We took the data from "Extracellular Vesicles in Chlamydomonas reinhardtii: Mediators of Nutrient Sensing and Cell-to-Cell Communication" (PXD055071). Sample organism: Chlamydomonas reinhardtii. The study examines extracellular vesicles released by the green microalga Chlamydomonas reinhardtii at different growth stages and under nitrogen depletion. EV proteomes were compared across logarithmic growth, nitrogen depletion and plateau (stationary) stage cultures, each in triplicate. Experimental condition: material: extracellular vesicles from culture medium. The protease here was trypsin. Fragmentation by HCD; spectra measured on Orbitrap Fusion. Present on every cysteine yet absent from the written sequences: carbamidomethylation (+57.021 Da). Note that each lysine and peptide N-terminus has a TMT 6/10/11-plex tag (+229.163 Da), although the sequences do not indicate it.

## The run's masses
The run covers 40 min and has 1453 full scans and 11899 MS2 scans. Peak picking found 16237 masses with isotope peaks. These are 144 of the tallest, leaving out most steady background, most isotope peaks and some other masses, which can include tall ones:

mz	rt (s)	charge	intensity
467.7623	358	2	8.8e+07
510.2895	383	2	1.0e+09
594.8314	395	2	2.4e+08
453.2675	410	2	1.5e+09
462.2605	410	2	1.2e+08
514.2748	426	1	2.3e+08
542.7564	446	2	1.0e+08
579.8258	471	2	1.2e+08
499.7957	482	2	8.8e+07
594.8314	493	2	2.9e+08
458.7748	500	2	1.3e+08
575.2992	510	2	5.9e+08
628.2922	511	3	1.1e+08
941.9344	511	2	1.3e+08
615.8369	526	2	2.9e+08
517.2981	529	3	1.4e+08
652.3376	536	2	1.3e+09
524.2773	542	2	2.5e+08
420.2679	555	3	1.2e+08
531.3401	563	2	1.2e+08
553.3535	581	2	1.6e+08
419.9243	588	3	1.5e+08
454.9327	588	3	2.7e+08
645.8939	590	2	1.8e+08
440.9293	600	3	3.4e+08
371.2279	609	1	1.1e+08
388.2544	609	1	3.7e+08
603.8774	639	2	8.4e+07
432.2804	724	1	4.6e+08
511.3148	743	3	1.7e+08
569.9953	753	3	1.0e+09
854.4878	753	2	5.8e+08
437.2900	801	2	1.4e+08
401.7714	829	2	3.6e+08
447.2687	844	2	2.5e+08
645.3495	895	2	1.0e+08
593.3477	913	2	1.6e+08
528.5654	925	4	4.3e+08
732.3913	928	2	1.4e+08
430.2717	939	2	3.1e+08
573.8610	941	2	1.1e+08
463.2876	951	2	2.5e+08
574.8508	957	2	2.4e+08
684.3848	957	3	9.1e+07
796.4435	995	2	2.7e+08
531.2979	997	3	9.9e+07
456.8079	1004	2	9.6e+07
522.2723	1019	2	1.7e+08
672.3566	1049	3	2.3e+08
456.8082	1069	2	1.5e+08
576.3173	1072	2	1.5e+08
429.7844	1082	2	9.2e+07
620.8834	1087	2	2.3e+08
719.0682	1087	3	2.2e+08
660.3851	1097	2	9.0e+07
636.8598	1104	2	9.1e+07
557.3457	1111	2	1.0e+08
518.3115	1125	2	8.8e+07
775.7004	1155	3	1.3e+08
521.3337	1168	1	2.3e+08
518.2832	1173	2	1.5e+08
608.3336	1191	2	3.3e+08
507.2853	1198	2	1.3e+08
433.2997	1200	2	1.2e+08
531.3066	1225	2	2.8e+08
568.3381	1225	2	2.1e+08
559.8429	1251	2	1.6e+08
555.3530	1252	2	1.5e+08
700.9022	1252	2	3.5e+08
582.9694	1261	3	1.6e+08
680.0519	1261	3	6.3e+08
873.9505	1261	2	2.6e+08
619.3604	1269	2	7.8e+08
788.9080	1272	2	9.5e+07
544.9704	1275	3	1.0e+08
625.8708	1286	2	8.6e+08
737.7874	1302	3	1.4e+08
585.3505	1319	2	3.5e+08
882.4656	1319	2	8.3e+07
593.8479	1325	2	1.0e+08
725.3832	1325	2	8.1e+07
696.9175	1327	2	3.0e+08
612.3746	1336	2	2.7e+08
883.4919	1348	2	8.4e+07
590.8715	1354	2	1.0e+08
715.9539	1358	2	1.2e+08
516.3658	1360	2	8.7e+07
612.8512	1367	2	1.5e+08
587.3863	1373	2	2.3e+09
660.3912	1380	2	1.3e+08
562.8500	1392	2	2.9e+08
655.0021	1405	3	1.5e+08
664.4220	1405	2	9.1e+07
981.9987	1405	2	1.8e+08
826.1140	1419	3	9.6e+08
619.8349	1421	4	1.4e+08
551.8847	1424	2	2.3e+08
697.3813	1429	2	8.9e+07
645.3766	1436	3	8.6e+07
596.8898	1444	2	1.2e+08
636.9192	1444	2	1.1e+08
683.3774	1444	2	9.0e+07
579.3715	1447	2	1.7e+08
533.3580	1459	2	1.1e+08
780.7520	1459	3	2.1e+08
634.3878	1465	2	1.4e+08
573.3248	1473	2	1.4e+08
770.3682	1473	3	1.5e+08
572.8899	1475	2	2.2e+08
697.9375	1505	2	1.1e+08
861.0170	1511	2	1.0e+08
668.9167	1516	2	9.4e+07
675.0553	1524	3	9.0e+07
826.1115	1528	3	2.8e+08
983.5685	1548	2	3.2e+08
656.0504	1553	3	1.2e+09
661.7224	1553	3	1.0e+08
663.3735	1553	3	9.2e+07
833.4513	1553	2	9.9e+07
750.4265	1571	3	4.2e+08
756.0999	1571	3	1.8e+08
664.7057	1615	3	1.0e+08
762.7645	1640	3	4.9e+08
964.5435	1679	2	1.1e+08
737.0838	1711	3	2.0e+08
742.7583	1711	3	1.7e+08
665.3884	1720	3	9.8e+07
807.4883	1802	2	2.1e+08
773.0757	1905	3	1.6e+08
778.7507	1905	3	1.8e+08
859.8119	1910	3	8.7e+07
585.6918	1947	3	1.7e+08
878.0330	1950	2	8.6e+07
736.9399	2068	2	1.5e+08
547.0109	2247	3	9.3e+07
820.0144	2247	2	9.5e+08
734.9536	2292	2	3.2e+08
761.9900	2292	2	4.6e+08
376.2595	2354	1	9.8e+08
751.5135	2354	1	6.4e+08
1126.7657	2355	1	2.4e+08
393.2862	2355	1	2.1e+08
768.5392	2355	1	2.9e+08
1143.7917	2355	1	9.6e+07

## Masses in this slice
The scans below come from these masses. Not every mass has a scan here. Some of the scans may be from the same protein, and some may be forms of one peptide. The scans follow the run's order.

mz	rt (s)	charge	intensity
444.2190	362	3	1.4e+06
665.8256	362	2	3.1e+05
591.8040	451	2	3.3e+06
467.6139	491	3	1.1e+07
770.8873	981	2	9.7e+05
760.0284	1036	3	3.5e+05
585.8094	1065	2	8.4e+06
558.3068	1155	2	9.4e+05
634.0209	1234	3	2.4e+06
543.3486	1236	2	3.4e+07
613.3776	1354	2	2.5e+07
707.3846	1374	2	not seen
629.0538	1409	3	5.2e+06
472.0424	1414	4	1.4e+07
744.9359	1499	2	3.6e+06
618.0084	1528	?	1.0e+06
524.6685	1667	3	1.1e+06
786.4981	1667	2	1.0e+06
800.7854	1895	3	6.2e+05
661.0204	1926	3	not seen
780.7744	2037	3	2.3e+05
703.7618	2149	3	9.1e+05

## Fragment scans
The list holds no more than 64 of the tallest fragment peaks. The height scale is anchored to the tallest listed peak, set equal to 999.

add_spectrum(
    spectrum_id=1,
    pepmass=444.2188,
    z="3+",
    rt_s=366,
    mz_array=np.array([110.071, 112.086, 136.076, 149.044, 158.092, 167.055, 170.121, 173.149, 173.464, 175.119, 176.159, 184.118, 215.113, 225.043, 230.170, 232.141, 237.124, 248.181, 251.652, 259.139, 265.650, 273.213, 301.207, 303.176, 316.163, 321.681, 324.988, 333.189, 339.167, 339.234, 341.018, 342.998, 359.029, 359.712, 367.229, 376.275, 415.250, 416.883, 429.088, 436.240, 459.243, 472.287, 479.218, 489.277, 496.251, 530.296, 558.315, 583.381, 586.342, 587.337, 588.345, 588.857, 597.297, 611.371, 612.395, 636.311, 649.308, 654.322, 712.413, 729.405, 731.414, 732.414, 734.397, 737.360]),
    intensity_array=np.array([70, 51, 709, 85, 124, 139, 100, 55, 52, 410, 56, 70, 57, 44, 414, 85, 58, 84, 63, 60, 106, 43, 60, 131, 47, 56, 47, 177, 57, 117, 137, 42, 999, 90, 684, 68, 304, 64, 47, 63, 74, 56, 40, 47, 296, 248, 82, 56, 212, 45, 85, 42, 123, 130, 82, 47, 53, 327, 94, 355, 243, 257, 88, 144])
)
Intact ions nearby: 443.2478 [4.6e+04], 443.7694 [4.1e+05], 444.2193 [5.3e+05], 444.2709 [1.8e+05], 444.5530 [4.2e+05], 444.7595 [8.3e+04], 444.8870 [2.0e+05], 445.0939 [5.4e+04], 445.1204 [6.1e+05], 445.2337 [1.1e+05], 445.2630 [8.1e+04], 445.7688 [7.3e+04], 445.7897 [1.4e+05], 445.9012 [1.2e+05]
Peak identities:
- y1, 175.119
- y2, 232.141
- y3, 333.189
- y4, 496.251
- y5, 597.297
- y6, 654.322
- b1, 367.229
- b1^2, 184.118
- b2, 530.296
- b2^2, 265.650
- b3^2, 339.167
- y1-17, 158.092
- y2-17, 215.113
- y3-17, 316.163
- y6-18, 636.311
- y7-64, 737.360
- a1, 339.234
- immonium H, 110.071
- immonium R-17, 112.086
- immonium Y, 136.076
- cleaved tag, 230.170
Potential peptides:
1. HYM(ox)GTYTGR | 0.99
Source protein: EGF-like domain-containing protein (CHLRE_12g489300v5, A0A2K3D287)

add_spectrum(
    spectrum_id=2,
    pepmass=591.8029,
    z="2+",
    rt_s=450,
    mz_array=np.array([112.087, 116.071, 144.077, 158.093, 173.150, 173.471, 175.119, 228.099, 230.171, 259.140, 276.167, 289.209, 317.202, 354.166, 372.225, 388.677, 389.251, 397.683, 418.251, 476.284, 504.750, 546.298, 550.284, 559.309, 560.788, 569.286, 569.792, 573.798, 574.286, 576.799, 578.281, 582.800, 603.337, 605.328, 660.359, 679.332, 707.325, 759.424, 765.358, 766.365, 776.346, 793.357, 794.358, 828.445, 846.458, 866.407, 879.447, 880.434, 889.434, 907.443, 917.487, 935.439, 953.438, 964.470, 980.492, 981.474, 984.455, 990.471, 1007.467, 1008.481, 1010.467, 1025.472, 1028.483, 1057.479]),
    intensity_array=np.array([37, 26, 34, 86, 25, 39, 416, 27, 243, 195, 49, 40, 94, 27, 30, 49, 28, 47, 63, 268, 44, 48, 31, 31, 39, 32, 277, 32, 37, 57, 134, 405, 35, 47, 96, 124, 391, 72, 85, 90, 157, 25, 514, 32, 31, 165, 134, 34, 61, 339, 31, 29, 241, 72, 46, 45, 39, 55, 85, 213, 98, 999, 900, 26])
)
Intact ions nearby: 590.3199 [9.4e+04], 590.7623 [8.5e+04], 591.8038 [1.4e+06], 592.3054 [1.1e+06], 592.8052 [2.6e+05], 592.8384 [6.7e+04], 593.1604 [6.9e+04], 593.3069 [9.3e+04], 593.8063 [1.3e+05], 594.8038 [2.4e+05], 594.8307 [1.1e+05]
Peak identities:
- y1, 175.119
- y2, 276.167
- y3, 389.251
- y4, 476.284
- y5, 605.328
- y6, 765.358
- y7, 866.407
- b1, 317.202
- b2, 418.251
- b3, 578.281
- b4, 707.325
- b5, 794.358
- b6, 907.443
- b7, 1008.481
- y1-17, 158.093
- y2-17, 259.140
- y3-17, 372.225
- b5-18, 776.346
- b6-18, 889.434
- b7-18, 990.471
- a1, 289.209
- a3, 550.284
- a4, 679.332
- a5, 766.365
- a6, 879.447
- a7, 980.492
- precursor-18^2, 582.800
- immonium R-17, 112.087
- cleaved tag, 230.171
Potential peptides:
1. STCESLTR | 0.99
Source protein: UspA domain-containing protein (CHLRE_03g211521v5, A0A2K3DZW6)

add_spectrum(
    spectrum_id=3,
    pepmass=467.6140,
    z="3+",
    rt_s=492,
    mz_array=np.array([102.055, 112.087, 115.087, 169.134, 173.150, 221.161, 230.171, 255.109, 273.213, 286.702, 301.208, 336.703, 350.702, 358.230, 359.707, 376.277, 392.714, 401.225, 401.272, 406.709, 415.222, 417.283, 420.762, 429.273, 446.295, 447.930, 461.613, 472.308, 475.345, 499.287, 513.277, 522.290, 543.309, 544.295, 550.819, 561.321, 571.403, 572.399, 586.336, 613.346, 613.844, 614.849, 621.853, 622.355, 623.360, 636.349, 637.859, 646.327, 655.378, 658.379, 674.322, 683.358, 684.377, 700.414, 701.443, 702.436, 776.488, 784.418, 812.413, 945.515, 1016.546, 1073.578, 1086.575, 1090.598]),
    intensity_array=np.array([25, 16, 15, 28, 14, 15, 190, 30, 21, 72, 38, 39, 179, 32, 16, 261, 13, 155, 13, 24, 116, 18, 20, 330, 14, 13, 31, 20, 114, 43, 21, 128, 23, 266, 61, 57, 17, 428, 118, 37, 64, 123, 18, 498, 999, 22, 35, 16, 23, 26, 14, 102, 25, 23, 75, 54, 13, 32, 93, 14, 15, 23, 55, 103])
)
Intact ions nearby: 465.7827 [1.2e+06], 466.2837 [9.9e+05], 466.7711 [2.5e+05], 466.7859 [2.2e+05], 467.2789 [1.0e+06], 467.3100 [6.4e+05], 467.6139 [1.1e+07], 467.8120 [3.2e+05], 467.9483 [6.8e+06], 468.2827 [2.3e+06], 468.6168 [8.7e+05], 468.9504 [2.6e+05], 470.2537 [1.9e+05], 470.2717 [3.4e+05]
Peak identities:
- y1, 376.277
- y2, 475.345
- y3, 572.399
- y3^2, 286.702
- y4, 701.443
- y8^2, 550.819
- b1, 301.208
- b2, 358.230
- b4, 544.295
- b5^2, 350.702
- b6^2, 415.222
- y5-17^2, 420.762
- b6-17, 812.413
- b6-17^2, 406.709
- a1, 273.213
- a3, 401.272
- precursor-18^3, 461.613
- immonium E, 102.055
- immonium R-17, 112.087
- cleaved tag, 230.171
Potential peptides:
1. AGADREPVK | 0.99
Source protein: Uncharacterized protein (CHLRE_11g482001v5, A0A2K3D8S7)

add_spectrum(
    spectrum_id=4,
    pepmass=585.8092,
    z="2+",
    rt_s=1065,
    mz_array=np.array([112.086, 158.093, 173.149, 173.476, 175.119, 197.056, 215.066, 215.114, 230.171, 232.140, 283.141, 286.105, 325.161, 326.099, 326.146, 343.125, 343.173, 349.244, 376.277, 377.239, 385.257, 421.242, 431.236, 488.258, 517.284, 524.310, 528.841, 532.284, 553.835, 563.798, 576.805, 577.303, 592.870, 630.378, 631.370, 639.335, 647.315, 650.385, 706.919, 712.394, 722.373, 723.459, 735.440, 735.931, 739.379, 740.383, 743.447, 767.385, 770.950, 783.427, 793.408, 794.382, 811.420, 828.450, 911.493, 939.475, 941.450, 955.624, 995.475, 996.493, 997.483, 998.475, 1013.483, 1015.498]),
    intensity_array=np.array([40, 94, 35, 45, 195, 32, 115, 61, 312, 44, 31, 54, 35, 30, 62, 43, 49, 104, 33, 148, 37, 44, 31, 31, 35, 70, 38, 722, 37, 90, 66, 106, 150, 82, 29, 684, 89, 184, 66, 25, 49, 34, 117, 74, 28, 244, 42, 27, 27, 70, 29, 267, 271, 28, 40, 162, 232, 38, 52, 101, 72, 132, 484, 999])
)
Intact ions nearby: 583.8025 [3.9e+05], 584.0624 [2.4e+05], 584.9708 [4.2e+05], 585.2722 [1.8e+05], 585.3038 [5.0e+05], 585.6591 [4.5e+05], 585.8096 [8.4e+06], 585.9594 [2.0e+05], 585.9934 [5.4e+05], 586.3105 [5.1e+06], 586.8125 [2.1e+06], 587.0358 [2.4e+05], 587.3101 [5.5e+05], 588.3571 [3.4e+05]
Peak identities:
- y1, 175.119
- y2, 232.140
- y4, 431.236
- y5, 532.284
- y6, 647.315
- y7, 794.382
- b1, 377.239
- b2, 524.310
- b3, 639.335
- b4, 740.383
- b5, 811.420
- b6, 939.475
- b7, 996.493
- y1-17, 158.093
- y2-17, 215.114
- y3-17, 343.173
- b4-18, 722.373
- b5-18, 793.408
- a1, 349.244
- a5, 783.427
- precursor-18^2, 576.805
- immonium R-17, 112.086
- cleaved tag, 230.171
Potential peptides:
1. FFDTAQGR | 0.99
Source protein: Intraflagellar transport protein 80 (CHLRE_03g204150v5, A5Z0S9)

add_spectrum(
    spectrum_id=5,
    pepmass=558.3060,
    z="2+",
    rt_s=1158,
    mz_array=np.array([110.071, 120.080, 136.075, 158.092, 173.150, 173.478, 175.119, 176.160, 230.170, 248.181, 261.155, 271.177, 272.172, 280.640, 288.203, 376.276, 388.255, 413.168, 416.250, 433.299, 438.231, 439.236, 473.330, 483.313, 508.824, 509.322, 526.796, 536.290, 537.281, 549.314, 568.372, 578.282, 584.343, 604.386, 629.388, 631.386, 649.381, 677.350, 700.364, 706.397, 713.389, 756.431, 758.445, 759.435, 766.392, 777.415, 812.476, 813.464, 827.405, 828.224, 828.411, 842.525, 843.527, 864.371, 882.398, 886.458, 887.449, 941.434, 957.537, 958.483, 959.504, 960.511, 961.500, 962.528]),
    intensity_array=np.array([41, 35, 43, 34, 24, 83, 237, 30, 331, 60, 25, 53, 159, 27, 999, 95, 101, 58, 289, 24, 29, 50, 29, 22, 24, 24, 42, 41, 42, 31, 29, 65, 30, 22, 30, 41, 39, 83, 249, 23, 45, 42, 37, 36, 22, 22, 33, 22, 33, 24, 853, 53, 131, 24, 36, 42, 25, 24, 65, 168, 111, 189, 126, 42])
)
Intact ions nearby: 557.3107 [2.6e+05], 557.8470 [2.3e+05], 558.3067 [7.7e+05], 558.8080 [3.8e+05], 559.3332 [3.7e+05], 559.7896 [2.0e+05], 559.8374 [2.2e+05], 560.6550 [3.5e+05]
Peak identities:
- y1, 175.119
- y2, 288.203
- y6, 700.364
- b1, 416.250
- b3, 584.343
- b4, 713.389
- b5, 828.411
- y1-17, 158.092
- y2-17, 271.177
- a1, 388.255
- int(PAED), 413.168
- cleaved tag, 230.170
Potential peptides:
1. WPAEDIR | 0.95
Source protein: methylmalonate-semialdehyde dehydrogenase (CoA acylating) (CHLRE_16g675650v5, A8J3L9)

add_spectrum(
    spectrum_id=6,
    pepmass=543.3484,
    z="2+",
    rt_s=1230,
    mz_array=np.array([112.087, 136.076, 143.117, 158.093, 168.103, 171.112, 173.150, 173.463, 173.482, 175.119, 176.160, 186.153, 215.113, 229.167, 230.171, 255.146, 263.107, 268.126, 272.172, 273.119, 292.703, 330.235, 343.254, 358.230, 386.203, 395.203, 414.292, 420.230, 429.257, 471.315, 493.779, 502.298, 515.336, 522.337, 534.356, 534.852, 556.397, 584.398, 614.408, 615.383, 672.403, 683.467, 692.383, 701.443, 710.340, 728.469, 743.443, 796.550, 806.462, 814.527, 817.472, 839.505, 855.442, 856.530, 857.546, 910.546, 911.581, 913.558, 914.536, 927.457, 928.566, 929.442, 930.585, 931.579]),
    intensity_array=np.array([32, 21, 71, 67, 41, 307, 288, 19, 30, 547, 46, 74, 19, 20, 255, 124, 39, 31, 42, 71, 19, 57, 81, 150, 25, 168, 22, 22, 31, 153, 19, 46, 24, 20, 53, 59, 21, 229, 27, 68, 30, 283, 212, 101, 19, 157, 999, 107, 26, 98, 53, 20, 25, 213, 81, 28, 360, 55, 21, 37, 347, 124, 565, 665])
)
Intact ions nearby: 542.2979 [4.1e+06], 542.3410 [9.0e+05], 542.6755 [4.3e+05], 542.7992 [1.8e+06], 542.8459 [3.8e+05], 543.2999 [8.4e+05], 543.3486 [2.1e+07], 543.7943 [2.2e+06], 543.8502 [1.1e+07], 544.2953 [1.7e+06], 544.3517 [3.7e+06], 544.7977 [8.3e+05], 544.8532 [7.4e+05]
Peak identities:
- y1, 175.119
- y4, 502.298
- y5, 615.383
- y6, 728.469
- b1, 358.230
- b2, 471.315
- b3, 584.398
- b4, 683.467
- b5, 796.550
- b6, 911.581
- y1-17, 158.093
- y2-17, 273.119
- y3-17, 386.203
- a1, 330.235
- a3, 556.397
- immonium R-17, 112.087
- cleaved tag, 230.171
Potential peptides:
1. QLIVIDR | 0.99
Source protein: Intraflagellar transport protein 80 (CHLRE_03g204150v5, A5Z0S9)

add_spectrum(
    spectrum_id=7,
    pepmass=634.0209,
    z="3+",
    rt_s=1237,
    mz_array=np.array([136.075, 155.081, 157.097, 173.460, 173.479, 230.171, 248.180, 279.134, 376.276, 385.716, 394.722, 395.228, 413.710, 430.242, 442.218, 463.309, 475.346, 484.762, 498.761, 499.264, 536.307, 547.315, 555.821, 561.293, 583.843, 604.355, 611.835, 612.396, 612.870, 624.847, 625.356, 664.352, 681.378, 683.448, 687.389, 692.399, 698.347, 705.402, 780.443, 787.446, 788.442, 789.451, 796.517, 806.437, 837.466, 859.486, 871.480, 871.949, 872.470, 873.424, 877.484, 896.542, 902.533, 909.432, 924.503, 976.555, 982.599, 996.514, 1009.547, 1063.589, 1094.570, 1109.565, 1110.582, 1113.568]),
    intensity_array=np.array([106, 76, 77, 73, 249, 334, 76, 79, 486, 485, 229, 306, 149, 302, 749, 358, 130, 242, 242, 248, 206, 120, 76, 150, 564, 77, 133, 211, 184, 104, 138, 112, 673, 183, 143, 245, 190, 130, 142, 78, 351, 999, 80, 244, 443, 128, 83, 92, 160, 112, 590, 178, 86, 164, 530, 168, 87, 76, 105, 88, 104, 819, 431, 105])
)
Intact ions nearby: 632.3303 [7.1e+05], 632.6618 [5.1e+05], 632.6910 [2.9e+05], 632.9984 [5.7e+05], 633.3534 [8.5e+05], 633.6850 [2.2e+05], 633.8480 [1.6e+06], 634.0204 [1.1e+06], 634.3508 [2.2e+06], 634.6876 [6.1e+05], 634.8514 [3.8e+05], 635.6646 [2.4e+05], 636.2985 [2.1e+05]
Peak identities:
- y1, 376.276
- y2, 536.307
- y4, 692.399
- y5, 789.451
- y5^2, 395.228
- y6, 902.533
- b3, 561.293
- b4, 698.347
- b5^2, 413.710
- b6^2, 442.218
- b7, 996.514
- b7^2, 498.761
- cleaved tag, 230.171
- b7^2 M+1, 499.264
Potential peptides:
1. EMAHQGLLPGVCK with an M+2 precursor | 0.99
Source protein: Small ribosomal subunit protein uS14c (rps14, Q9GGE2)

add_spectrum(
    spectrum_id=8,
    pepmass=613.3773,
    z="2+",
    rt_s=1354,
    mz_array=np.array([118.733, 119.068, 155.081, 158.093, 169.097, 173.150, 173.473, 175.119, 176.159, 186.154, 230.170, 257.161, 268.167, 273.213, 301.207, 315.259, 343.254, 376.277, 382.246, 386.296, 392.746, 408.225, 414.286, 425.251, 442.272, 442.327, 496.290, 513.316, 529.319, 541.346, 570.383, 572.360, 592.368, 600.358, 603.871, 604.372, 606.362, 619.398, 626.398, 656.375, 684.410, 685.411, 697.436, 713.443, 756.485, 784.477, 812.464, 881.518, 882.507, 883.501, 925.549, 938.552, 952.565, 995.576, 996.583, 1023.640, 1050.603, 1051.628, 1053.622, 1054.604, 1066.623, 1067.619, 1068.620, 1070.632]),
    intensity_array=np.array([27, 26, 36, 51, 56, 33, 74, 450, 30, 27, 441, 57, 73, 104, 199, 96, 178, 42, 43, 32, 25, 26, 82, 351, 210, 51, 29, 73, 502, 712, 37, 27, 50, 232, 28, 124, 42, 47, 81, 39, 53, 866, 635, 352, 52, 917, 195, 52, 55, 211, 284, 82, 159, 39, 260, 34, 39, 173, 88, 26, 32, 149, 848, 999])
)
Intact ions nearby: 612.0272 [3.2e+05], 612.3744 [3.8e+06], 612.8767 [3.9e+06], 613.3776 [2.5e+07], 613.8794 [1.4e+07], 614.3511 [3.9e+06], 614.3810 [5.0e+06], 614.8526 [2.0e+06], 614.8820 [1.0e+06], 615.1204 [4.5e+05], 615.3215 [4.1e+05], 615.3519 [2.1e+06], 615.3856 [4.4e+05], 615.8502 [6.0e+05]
Peak identities:
- y1, 175.119
- y4, 442.272
- y5, 513.316
- y5^2, 257.161
- y6, 626.398
- y7, 697.436
- y8, 812.464
- y9, 925.549
- b1, 301.207
- b2, 414.286
- b3, 529.319
- b4, 600.358
- b5, 713.443
- b6, 784.477
- b8, 952.565
- b9, 1051.628
- y1-17, 158.093
- y4-17, 425.251
- y5-17, 496.290
- a1, 273.213
- a2, 386.296
- a4, 572.360
- a6, 756.485
- a9, 1023.640
- precursor-18^2, 604.372
- int(AP), 169.097
- int(PAV), 268.167
- cleaved tag, 230.170
Potential peptides:
1. ALDALAPAVR | 0.99
Source protein: Uncharacterized protein (CHLRE_11g482001v5, A0A2K3D8S7)

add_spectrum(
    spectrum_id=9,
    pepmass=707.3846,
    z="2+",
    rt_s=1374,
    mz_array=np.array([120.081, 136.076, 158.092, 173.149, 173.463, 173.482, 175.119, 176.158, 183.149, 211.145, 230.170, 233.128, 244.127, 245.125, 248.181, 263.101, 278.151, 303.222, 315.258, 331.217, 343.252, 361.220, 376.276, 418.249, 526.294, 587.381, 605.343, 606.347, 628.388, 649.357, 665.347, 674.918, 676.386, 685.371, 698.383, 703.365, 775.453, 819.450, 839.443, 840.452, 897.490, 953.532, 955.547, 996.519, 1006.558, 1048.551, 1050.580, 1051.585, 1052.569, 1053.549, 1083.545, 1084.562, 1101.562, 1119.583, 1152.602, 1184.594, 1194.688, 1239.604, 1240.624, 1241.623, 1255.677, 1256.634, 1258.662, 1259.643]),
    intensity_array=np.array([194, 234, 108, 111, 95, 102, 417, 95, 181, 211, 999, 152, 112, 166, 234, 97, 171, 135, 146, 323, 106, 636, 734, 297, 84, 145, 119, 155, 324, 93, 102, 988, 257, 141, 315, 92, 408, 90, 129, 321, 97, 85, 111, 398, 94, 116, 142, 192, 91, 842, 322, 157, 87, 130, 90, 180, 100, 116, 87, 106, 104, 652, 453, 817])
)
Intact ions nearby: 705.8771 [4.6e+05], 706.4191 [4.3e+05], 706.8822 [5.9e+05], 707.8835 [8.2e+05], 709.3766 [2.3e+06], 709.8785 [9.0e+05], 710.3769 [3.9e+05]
Peak identities:
- y1, 175.119
- y3, 361.220
- y8, 996.519
- y9, 1083.545
- b1, 331.217
- b2, 418.249
- b4, 628.388
- b5, 775.453
- b7, 1053.549
- b8, 1152.602
- y1-17, 158.092
- y2-17, 245.125
- a1, 303.222
- precursor-18^2, 698.383
- immonium F, 120.081
- immonium Y, 136.076
- cleaved tag, 230.170
Potential peptides:
1. TSPLFYDVSR | 0.99
Source protein: Pherophorin domain-containing protein (CHLRE_04g221450v5, A0A2K3DUA6)

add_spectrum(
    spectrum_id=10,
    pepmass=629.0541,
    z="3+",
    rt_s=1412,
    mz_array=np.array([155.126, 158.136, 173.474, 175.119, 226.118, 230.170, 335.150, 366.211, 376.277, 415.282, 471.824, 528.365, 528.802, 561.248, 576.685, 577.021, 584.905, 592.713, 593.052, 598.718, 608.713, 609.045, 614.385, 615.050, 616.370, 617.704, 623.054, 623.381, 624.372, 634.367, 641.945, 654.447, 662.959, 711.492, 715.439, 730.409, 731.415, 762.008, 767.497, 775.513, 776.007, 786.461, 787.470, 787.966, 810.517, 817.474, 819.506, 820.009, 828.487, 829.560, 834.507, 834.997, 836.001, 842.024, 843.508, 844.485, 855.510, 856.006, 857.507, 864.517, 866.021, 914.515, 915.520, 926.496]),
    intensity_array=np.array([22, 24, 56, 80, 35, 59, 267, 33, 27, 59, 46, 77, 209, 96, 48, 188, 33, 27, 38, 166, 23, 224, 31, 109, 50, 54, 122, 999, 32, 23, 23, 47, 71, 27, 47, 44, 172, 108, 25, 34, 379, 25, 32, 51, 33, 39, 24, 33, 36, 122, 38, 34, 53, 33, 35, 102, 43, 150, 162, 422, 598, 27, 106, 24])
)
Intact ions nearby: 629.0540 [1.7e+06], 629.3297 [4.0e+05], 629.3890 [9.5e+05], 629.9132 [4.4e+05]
Peak identities:
- y1, 175.119
- y2, 335.150
- y4, 561.248
- y8^2, 528.802
- b3, 829.560
- b3^2, 415.282
- b4^2, 471.824
- b5^2, 528.365
- b6^2, 584.905
- b7^2, 662.959
- b8^2, 711.492
- b9^2, 776.007
- y7-17, 926.496
- b7-17^2, 654.447
- b9-17^2, 767.497
- precursor-18^3, 623.054
- precursor-17^3, 623.381
- cleaved tag, 230.170
Potential peptides:
1. KLELLIRPECR | 0.99
Source protein: Pherophorin domain-containing protein (CHLRE_04g221450v5, A0A2K3DUA6)

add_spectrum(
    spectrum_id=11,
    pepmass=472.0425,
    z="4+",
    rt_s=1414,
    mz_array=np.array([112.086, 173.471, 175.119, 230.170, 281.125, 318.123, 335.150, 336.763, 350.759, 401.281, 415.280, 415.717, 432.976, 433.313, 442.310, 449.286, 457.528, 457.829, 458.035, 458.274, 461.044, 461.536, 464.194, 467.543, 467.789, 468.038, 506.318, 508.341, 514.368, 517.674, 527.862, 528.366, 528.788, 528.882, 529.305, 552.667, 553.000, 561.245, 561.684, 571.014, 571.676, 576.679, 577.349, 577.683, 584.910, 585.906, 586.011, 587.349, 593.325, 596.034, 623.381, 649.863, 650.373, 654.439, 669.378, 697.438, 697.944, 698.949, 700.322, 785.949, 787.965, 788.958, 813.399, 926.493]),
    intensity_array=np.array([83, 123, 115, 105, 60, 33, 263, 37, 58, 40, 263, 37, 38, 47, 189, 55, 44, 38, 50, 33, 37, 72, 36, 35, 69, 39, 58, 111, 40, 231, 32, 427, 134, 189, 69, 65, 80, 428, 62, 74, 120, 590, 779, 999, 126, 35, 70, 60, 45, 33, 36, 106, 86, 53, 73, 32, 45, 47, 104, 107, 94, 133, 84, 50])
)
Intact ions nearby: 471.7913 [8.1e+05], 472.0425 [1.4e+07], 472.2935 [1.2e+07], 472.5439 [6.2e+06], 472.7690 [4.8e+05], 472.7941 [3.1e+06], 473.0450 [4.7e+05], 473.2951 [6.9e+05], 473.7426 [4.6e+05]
The same neutral mass as scan 10, at another charge and at about the same time. The peaks in common include scan 10's b3^2, b5^2, b6^2, y1, y2 and y4.
Peak identities:
- y1, 175.119
- y2, 335.150
- y3, 464.194
- y4, 561.245
- y4^2, 281.125
- y6^2, 415.717
- y9^2, 593.325
- y10^2, 649.863
- b2^2, 350.759
- b3^2, 415.280
- b5^2, 528.366
- b6^2, 584.910
- b7^3, 442.310
- b9^3, 517.674
- b10^3, 571.014
- y2-17, 318.123
- y5-17, 700.322
- y6-17, 813.399
- y7-17, 926.493
- b7-17^2, 654.439
- precursor-18^4, 467.543
- precursor-17^4, 467.789
- immonium R-17, 112.086
- cleaved tag, 230.170
- precursor-17^4 M+1, 468.038
Potential peptides:
1. KLELLIRPECR | 0.99
Source protein: Pherophorin domain-containing protein (CHLRE_04g221450v5, A0A2K3DUA6)

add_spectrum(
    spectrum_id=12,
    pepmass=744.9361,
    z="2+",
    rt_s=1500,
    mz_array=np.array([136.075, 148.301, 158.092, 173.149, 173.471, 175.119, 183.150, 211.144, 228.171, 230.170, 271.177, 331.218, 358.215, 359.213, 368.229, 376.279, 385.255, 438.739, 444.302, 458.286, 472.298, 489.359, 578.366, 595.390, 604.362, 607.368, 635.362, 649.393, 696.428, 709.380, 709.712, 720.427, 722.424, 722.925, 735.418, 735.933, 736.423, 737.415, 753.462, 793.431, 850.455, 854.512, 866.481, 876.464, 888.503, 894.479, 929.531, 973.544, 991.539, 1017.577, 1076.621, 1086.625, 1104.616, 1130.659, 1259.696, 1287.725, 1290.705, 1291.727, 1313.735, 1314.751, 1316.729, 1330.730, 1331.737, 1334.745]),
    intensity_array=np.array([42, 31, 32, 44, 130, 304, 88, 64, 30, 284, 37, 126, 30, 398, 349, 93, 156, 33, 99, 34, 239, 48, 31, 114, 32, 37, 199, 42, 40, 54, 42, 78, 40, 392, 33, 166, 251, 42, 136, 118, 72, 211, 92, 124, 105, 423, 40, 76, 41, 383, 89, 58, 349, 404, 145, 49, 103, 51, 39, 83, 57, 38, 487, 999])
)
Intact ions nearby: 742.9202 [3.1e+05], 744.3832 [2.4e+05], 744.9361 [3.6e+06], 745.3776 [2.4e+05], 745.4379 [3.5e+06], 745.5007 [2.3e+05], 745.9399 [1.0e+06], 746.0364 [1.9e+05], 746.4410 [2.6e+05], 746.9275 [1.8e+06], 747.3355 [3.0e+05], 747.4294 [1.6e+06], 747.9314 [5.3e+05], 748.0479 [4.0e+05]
Peak identities:
- y1, 175.119
- y3, 385.255
- y5, 595.390
- y7, 753.462
- y8, 854.512
- y9, 1017.577
- y10, 1130.659
- b1, 359.213
- b2, 472.298
- b3, 635.362
- b5, 793.431
- b6, 894.479
- b7, 991.539
- b8, 1104.616
- b10, 1314.751
- y1-17, 158.092
- y2-17, 271.177
- y3-17, 368.229
- y5-17, 578.366
- b6-18, 876.464
- a1, 331.218
- a2, 444.302
- a3, 607.368
- a6, 866.481
- a8, 1076.621
- precursor-18^2, 735.933
- precursor-17^2, 736.423
- int(PI-28), 183.150
- int(PI), 211.144
- immonium Y, 136.075
- cleaved tag, 230.170
Potential peptides:
1. EIYTGTPIPLR | 0.99
Source protein: Peptidase M11 gametolysin domain-containing protein (CHLRE_13g605200v5, A0A2K3D1D8)

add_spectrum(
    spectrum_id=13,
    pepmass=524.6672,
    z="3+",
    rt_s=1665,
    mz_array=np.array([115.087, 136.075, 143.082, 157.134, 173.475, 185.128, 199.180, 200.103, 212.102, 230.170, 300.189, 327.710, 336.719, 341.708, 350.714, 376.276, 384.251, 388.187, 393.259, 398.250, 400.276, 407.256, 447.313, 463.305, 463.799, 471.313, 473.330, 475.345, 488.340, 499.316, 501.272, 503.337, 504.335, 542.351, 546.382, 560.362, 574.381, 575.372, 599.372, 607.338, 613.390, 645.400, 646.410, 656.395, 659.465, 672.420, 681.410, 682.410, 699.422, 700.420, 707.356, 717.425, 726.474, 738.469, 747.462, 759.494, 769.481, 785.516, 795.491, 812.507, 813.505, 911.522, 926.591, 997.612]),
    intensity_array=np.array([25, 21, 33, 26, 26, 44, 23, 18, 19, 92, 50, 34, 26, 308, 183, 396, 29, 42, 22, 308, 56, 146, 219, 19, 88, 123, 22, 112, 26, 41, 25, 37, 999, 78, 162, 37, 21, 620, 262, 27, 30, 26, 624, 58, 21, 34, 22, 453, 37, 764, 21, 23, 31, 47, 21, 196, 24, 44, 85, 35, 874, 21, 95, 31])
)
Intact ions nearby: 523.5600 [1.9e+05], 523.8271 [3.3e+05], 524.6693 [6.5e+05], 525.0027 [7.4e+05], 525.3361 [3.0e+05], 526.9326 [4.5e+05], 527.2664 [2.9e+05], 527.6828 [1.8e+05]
Peak identities:
- y1, 376.276
- y2, 447.313
- y3, 504.335
- y4, 575.372
- y5, 646.410
- y6, 759.494
- b2, 400.276
- b3, 471.313
- b4, 599.372
- b5, 700.420
- b6, 813.505
- b7, 926.591
- b5-18, 682.410
- b6-18, 795.491
- a5, 672.420
- int(AA-28), 115.087
- int(AA), 143.082
- int(IA-28), 157.134
- int(IA), 185.128
- int(AQ), 200.103
- cleaved tag, 230.170
Potential peptides:
1. GIAQTLIAAGAK | 0.99
Source protein: Uncharacterized protein (CHLRE_11g482001v5, A0A2K3D8S7)

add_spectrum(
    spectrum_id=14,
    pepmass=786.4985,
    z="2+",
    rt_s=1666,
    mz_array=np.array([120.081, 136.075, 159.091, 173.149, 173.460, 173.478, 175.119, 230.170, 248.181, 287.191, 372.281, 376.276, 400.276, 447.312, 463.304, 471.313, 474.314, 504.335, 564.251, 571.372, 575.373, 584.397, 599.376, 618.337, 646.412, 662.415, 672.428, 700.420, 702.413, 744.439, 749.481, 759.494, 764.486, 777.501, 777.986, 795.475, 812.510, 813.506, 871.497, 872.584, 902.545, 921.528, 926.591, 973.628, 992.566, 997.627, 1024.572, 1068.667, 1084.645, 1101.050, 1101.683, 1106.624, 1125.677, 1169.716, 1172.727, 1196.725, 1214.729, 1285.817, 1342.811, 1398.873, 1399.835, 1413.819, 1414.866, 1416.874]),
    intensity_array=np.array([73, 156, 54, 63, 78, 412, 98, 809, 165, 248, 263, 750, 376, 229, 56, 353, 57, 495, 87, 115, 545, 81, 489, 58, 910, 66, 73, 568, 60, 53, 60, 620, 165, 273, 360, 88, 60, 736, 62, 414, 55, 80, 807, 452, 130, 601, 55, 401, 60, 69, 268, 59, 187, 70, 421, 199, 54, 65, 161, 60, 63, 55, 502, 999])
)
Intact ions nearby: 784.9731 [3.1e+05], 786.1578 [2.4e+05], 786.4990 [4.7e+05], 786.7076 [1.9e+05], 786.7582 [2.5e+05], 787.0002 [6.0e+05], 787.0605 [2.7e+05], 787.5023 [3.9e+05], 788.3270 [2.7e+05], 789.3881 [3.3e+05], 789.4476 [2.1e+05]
Same neutral mass as scan 13, at another charge and at about the same time. Recurring here: scan 13's b6, b7, y1, y2, y3, y4, y5 and y6.
Peak identities:
- y1, 376.276
- y2, 447.312
- y3, 504.335
- y4, 575.373
- y5, 646.412
- y6, 759.494
- y7, 872.584
- y8, 973.628
- y9, 1101.683
- y10, 1172.727
- y11, 1285.817
- b1, 287.191
- b2, 400.276
- b3, 471.313
- b4, 599.376
- b5, 700.420
- b6, 813.506
- b7, 926.591
- b8, 997.627
- b9, 1068.667
- b10, 1125.677
- b11, 1196.725
- y9-17, 1084.645
- a2, 372.281
- a5, 672.428
- precursor-18^2, 777.501
- precursor-17^2, 777.986
- cleaved tag, 230.170
Potential peptides:
1. GIAQTLIAAGAK | 0.99
Source protein: Uncharacterized protein (CHLRE_11g482001v5, A0A2K3D8S7)

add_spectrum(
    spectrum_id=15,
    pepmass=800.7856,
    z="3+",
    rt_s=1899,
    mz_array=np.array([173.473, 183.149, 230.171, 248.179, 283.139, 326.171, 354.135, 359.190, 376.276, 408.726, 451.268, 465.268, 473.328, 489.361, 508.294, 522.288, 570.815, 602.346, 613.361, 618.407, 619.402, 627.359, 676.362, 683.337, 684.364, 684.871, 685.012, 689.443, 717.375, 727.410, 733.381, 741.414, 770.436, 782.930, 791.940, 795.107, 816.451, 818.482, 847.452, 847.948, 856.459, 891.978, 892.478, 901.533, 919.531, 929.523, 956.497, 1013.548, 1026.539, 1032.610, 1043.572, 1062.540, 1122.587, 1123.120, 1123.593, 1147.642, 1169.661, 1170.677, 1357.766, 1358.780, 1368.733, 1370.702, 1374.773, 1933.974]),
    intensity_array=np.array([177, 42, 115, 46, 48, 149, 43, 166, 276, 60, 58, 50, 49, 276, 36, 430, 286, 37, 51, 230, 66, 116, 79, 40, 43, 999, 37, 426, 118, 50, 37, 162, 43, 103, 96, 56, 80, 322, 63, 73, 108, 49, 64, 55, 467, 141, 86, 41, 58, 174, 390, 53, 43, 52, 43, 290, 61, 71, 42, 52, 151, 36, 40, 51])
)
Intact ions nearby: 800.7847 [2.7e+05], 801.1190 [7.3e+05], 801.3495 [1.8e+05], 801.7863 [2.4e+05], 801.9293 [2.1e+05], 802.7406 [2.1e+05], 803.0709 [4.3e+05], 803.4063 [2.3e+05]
Peak identities:
- y1, 376.276
- y2, 489.361
- y3, 618.407
- y4, 689.443
- y5, 818.482
- y6, 919.531
- y7, 1032.610
- y8, 1147.642
- b3, 602.346
- b4, 717.375
- b4^2, 359.190
- b5, 816.451
- b5^2, 408.726
- b6, 929.523
- b6^2, 465.268
- b7, 1043.572
- b7^2, 522.288
- b8^2, 570.815
- b9^2, 627.359
- b10, 1368.733
- b10^2, 684.871
- b11^2, 741.414
- b12^2, 791.940
- b13^2, 856.459
- b14^2, 891.978
- b15^2, 956.497
- y6-18^2, 451.268
- y7-17^2, 508.294
- y11-18^2, 727.410
- b7-17, 1026.539
- b8-17, 1123.593
- b10-17^2, 676.362
- b12-18^2, 782.930
- b13-18^2, 847.452
- b13-17^2, 847.948
- a6, 901.533
- precursor-17^3, 795.107
- int(PLD), 326.171
- cleaved tag, 230.171
- b14^2 M+1, 892.478
Potential peptides:
1. RTDDVINPLDITEAELK | 0.99
Source protein: UspA domain-containing protein (CHLRE_03g211521v5, A0A2K3DZW6)

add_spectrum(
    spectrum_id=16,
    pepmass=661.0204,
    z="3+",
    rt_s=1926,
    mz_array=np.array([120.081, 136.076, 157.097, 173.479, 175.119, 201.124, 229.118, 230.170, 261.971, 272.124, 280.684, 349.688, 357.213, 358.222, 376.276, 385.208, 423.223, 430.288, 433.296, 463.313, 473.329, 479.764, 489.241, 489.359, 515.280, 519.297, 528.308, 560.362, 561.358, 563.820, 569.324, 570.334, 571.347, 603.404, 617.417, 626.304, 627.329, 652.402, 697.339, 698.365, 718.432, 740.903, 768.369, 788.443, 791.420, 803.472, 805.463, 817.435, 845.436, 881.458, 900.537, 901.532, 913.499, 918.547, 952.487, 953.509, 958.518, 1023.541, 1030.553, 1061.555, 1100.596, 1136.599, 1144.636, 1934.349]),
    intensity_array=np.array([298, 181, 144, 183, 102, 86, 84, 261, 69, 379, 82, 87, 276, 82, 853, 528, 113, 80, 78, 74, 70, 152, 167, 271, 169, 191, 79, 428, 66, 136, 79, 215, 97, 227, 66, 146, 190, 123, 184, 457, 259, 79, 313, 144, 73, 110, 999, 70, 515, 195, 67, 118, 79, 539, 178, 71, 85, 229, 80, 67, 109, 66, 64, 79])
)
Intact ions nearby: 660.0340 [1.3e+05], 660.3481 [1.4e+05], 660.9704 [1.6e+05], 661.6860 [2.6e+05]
Peak identities:
- y1, 175.119
- y5, 489.241
- y6, 626.304
- y7, 697.339
- y8, 768.369
- y9, 881.458
- y10, 952.487
- y11, 1023.541
- y12, 1136.599
- b2, 358.222
- b5, 627.329
- b6, 698.365
- b7, 845.436
- b8, 958.518
- b10, 1100.596
- a7, 817.435
- immonium F, 120.081
- cleaved tag, 230.170
Potential peptides:
1. AGGPDAFLAALAAHGAGER | 0.99
Source protein: Importin N-terminal domain-containing protein (CHLRE_02g084650v5, A0A2K3E0S6)

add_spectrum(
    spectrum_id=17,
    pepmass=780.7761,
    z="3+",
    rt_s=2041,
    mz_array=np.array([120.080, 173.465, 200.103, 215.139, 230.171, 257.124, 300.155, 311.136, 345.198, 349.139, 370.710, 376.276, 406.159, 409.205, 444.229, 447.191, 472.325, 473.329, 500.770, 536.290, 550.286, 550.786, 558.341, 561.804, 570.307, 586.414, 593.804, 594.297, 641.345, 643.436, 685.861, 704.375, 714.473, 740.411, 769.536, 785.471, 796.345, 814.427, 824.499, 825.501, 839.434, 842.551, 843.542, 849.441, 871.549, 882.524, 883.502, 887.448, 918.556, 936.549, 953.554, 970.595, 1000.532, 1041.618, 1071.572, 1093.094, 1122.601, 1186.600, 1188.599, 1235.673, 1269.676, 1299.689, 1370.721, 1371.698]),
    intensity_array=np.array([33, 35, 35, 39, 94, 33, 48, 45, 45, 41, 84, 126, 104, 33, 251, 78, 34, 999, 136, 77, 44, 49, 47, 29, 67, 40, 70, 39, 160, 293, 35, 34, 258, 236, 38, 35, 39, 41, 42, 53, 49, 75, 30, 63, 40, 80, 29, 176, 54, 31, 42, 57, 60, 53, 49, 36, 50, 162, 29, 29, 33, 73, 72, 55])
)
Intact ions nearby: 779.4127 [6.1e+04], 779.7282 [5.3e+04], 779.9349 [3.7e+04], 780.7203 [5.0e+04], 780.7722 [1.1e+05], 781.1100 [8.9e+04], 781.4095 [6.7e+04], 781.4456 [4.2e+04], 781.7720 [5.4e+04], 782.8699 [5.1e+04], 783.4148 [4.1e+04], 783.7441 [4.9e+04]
Peak identities:
- y1, 376.276
- y2, 473.329
- y3, 586.414
- y4, 643.436
- y5, 714.473
- y7, 970.595
- y8, 1041.618
- b1, 345.198
- b4, 570.307
- b5, 641.345
- b6, 740.411
- b7, 887.448
- b8, 1000.532
- b9, 1071.572
- b10, 1186.600
- b11, 1299.689
- b12, 1370.721
- y6-17, 825.501
- y7-17, 953.554
- b10-64, 1122.601
- int(AQ), 200.103
- int(QQ), 257.124
- int(LAD), 300.155
- int(M(ox)LAD), 447.191
- cleaved tag, 230.171
Potential peptides:
1. DPGAAVM(ox)LADLAQQAGLPK | 0.99
Source protein: methylmalonate-semialdehyde dehydrogenase (CoA acylating) (CHLRE_16g675650v5, A8J3L9)

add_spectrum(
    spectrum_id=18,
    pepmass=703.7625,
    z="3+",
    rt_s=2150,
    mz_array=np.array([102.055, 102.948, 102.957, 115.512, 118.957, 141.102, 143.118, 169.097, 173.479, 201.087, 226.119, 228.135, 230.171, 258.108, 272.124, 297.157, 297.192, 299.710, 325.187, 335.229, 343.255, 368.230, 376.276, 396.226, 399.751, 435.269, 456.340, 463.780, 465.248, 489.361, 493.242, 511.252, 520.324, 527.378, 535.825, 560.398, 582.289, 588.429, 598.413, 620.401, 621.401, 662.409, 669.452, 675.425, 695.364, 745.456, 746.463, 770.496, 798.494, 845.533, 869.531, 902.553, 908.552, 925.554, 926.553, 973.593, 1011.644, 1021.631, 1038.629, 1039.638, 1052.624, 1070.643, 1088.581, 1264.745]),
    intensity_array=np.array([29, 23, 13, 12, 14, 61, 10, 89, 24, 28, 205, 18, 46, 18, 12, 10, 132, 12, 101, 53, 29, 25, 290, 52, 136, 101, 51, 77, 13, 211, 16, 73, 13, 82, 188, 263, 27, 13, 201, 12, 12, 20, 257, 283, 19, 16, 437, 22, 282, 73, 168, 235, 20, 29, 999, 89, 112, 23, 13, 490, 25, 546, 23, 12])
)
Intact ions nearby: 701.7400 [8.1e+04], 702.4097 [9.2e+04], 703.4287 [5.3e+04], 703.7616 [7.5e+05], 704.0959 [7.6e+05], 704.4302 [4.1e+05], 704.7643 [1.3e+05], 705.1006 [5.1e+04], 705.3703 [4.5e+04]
Peak identities:
- y1, 376.276
- y2, 489.361
- y3, 560.398
- y4, 675.425
- y5, 746.463
- y6, 845.533
- y7, 902.553
- y8, 973.593
- y9, 1070.643
- y9^2, 535.825
- b1, 343.255
- b2, 456.340
- b3, 527.378
- b4, 598.413
- b5, 669.452
- b6, 798.494
- b7, 869.531
- b8, 926.553
- b9, 1039.638
- b12, 1264.745
- y9-18, 1052.624
- b9-18, 1021.631
- a6, 770.496
- a9, 1011.644
- int(PA-28), 141.102
- int(PA), 169.097
- int(AE), 201.087
- int(PAG), 226.119
- int(AGV), 228.135
- int(EAG), 258.108
- int(AAE), 272.124
- int(PAGV), 325.187
- int(PAGVA), 396.226
- int(PAGVAD), 511.252
- immonium E, 102.055
- cleaved tag, 230.171
Potential peptides:
1. LLAAAEAGLPAGVADALK | 0.99
Source protein: Uncharacterized protein (CHLRE_11g482001v5, A0A2K3D8S7)

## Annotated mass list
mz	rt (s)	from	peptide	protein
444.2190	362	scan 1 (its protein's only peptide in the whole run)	HYM(ox)GTYTGR	EGF-like domain-containing protein (A0A2K3D287) (rests on one peptide)
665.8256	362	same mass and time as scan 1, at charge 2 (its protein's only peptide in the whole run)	HYM(ox)GTYTGR	EGF-like domain-containing protein (A0A2K3D287) (rests on one peptide)
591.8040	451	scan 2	STCESLTR	UspA domain-containing protein (A0A2K3DZW6)
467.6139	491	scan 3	AGADREPVK	Uncharacterized protein (A0A2K3D8S7)
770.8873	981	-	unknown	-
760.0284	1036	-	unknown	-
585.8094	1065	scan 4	FFDTAQGR	Intraflagellar transport protein 80 (A5Z0S9)
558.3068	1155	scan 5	WPAEDIR	methylmalonate-semialdehyde dehydrogenase (CoA acylating) (A8J3L9)
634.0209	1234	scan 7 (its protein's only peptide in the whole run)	EMAHQGLLPGVCK with an M+2 precursor	rps14 (rests on one peptide)
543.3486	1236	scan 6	QLIVIDR	Intraflagellar transport protein 80 (A5Z0S9)
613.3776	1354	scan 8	ALDALAPAVR	Uncharacterized protein (A0A2K3D8S7)
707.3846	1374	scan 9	TSPLFYDVSR	Pherophorin domain-containing protein (A0A2K3DUA6)
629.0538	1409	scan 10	KLELLIRPECR	Pherophorin domain-containing protein (A0A2K3DUA6)
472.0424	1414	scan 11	KLELLIRPECR	Pherophorin domain-containing protein (A0A2K3DUA6)
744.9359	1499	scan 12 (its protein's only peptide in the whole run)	EIYTGTPIPLR	Peptidase M11 gametolysin domain-containing protein (A0A2K3D1D8) (rests on one peptide)
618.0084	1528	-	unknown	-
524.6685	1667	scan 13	GIAQTLIAAGAK	Uncharacterized protein (A0A2K3D8S7)
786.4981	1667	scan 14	GIAQTLIAAGAK	Uncharacterized protein (A0A2K3D8S7)
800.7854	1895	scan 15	RTDDVINPLDITEAELK	UspA domain-containing protein (A0A2K3DZW6)
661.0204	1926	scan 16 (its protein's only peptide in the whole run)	AGGPDAFLAALAAHGAGER	Importin N-terminal domain-containing protein (A0A2K3E0S6) (rests on one peptide)
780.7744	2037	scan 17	DPGAAVM(ox)LADLAQQAGLPK	methylmalonate-semialdehyde dehydrogenase (CoA acylating) (A8J3L9)
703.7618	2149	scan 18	LLAAAEAGLPAGVADALK	Uncharacterized protein (A0A2K3D8S7)

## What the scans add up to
- Scans 2 and 15: 2 peptides of UspA domain-containing protein (CHLRE_03g211521v5, A0A2K3DZW6). These scans cover residues 21-37 and 124-131 of its 335 residues.
- Scans 3, 8, 13, 14 and 18: 4 peptides of Uncharacterized protein (CHLRE_11g482001v5, A0A2K3D8S7). These scans cover residues 289-298, 717-734, 801-809 and 1065-1076 of its 1101 residues.
- Scans 4 and 6: 2 peptides of Intraflagellar transport protein 80 (CHLRE_03g204150v5, A5Z0S9). These scans cover residues 443-450 and 477-483 of its 765 residues.
- Scans 5 and 17: 2 peptides of methylmalonate-semialdehyde dehydrogenase (CoA acylating) (CHLRE_16g675650v5, A8J3L9). These scans cover residues 210-228 and 513-519 of its 553 residues.
- Scans 9, 10 and 11: 2 peptides of Pherophorin domain-containing protein (CHLRE_04g221450v5, A0A2K3DUA6). These scans cover residues 158-167 and 640-650 of its 756 residues.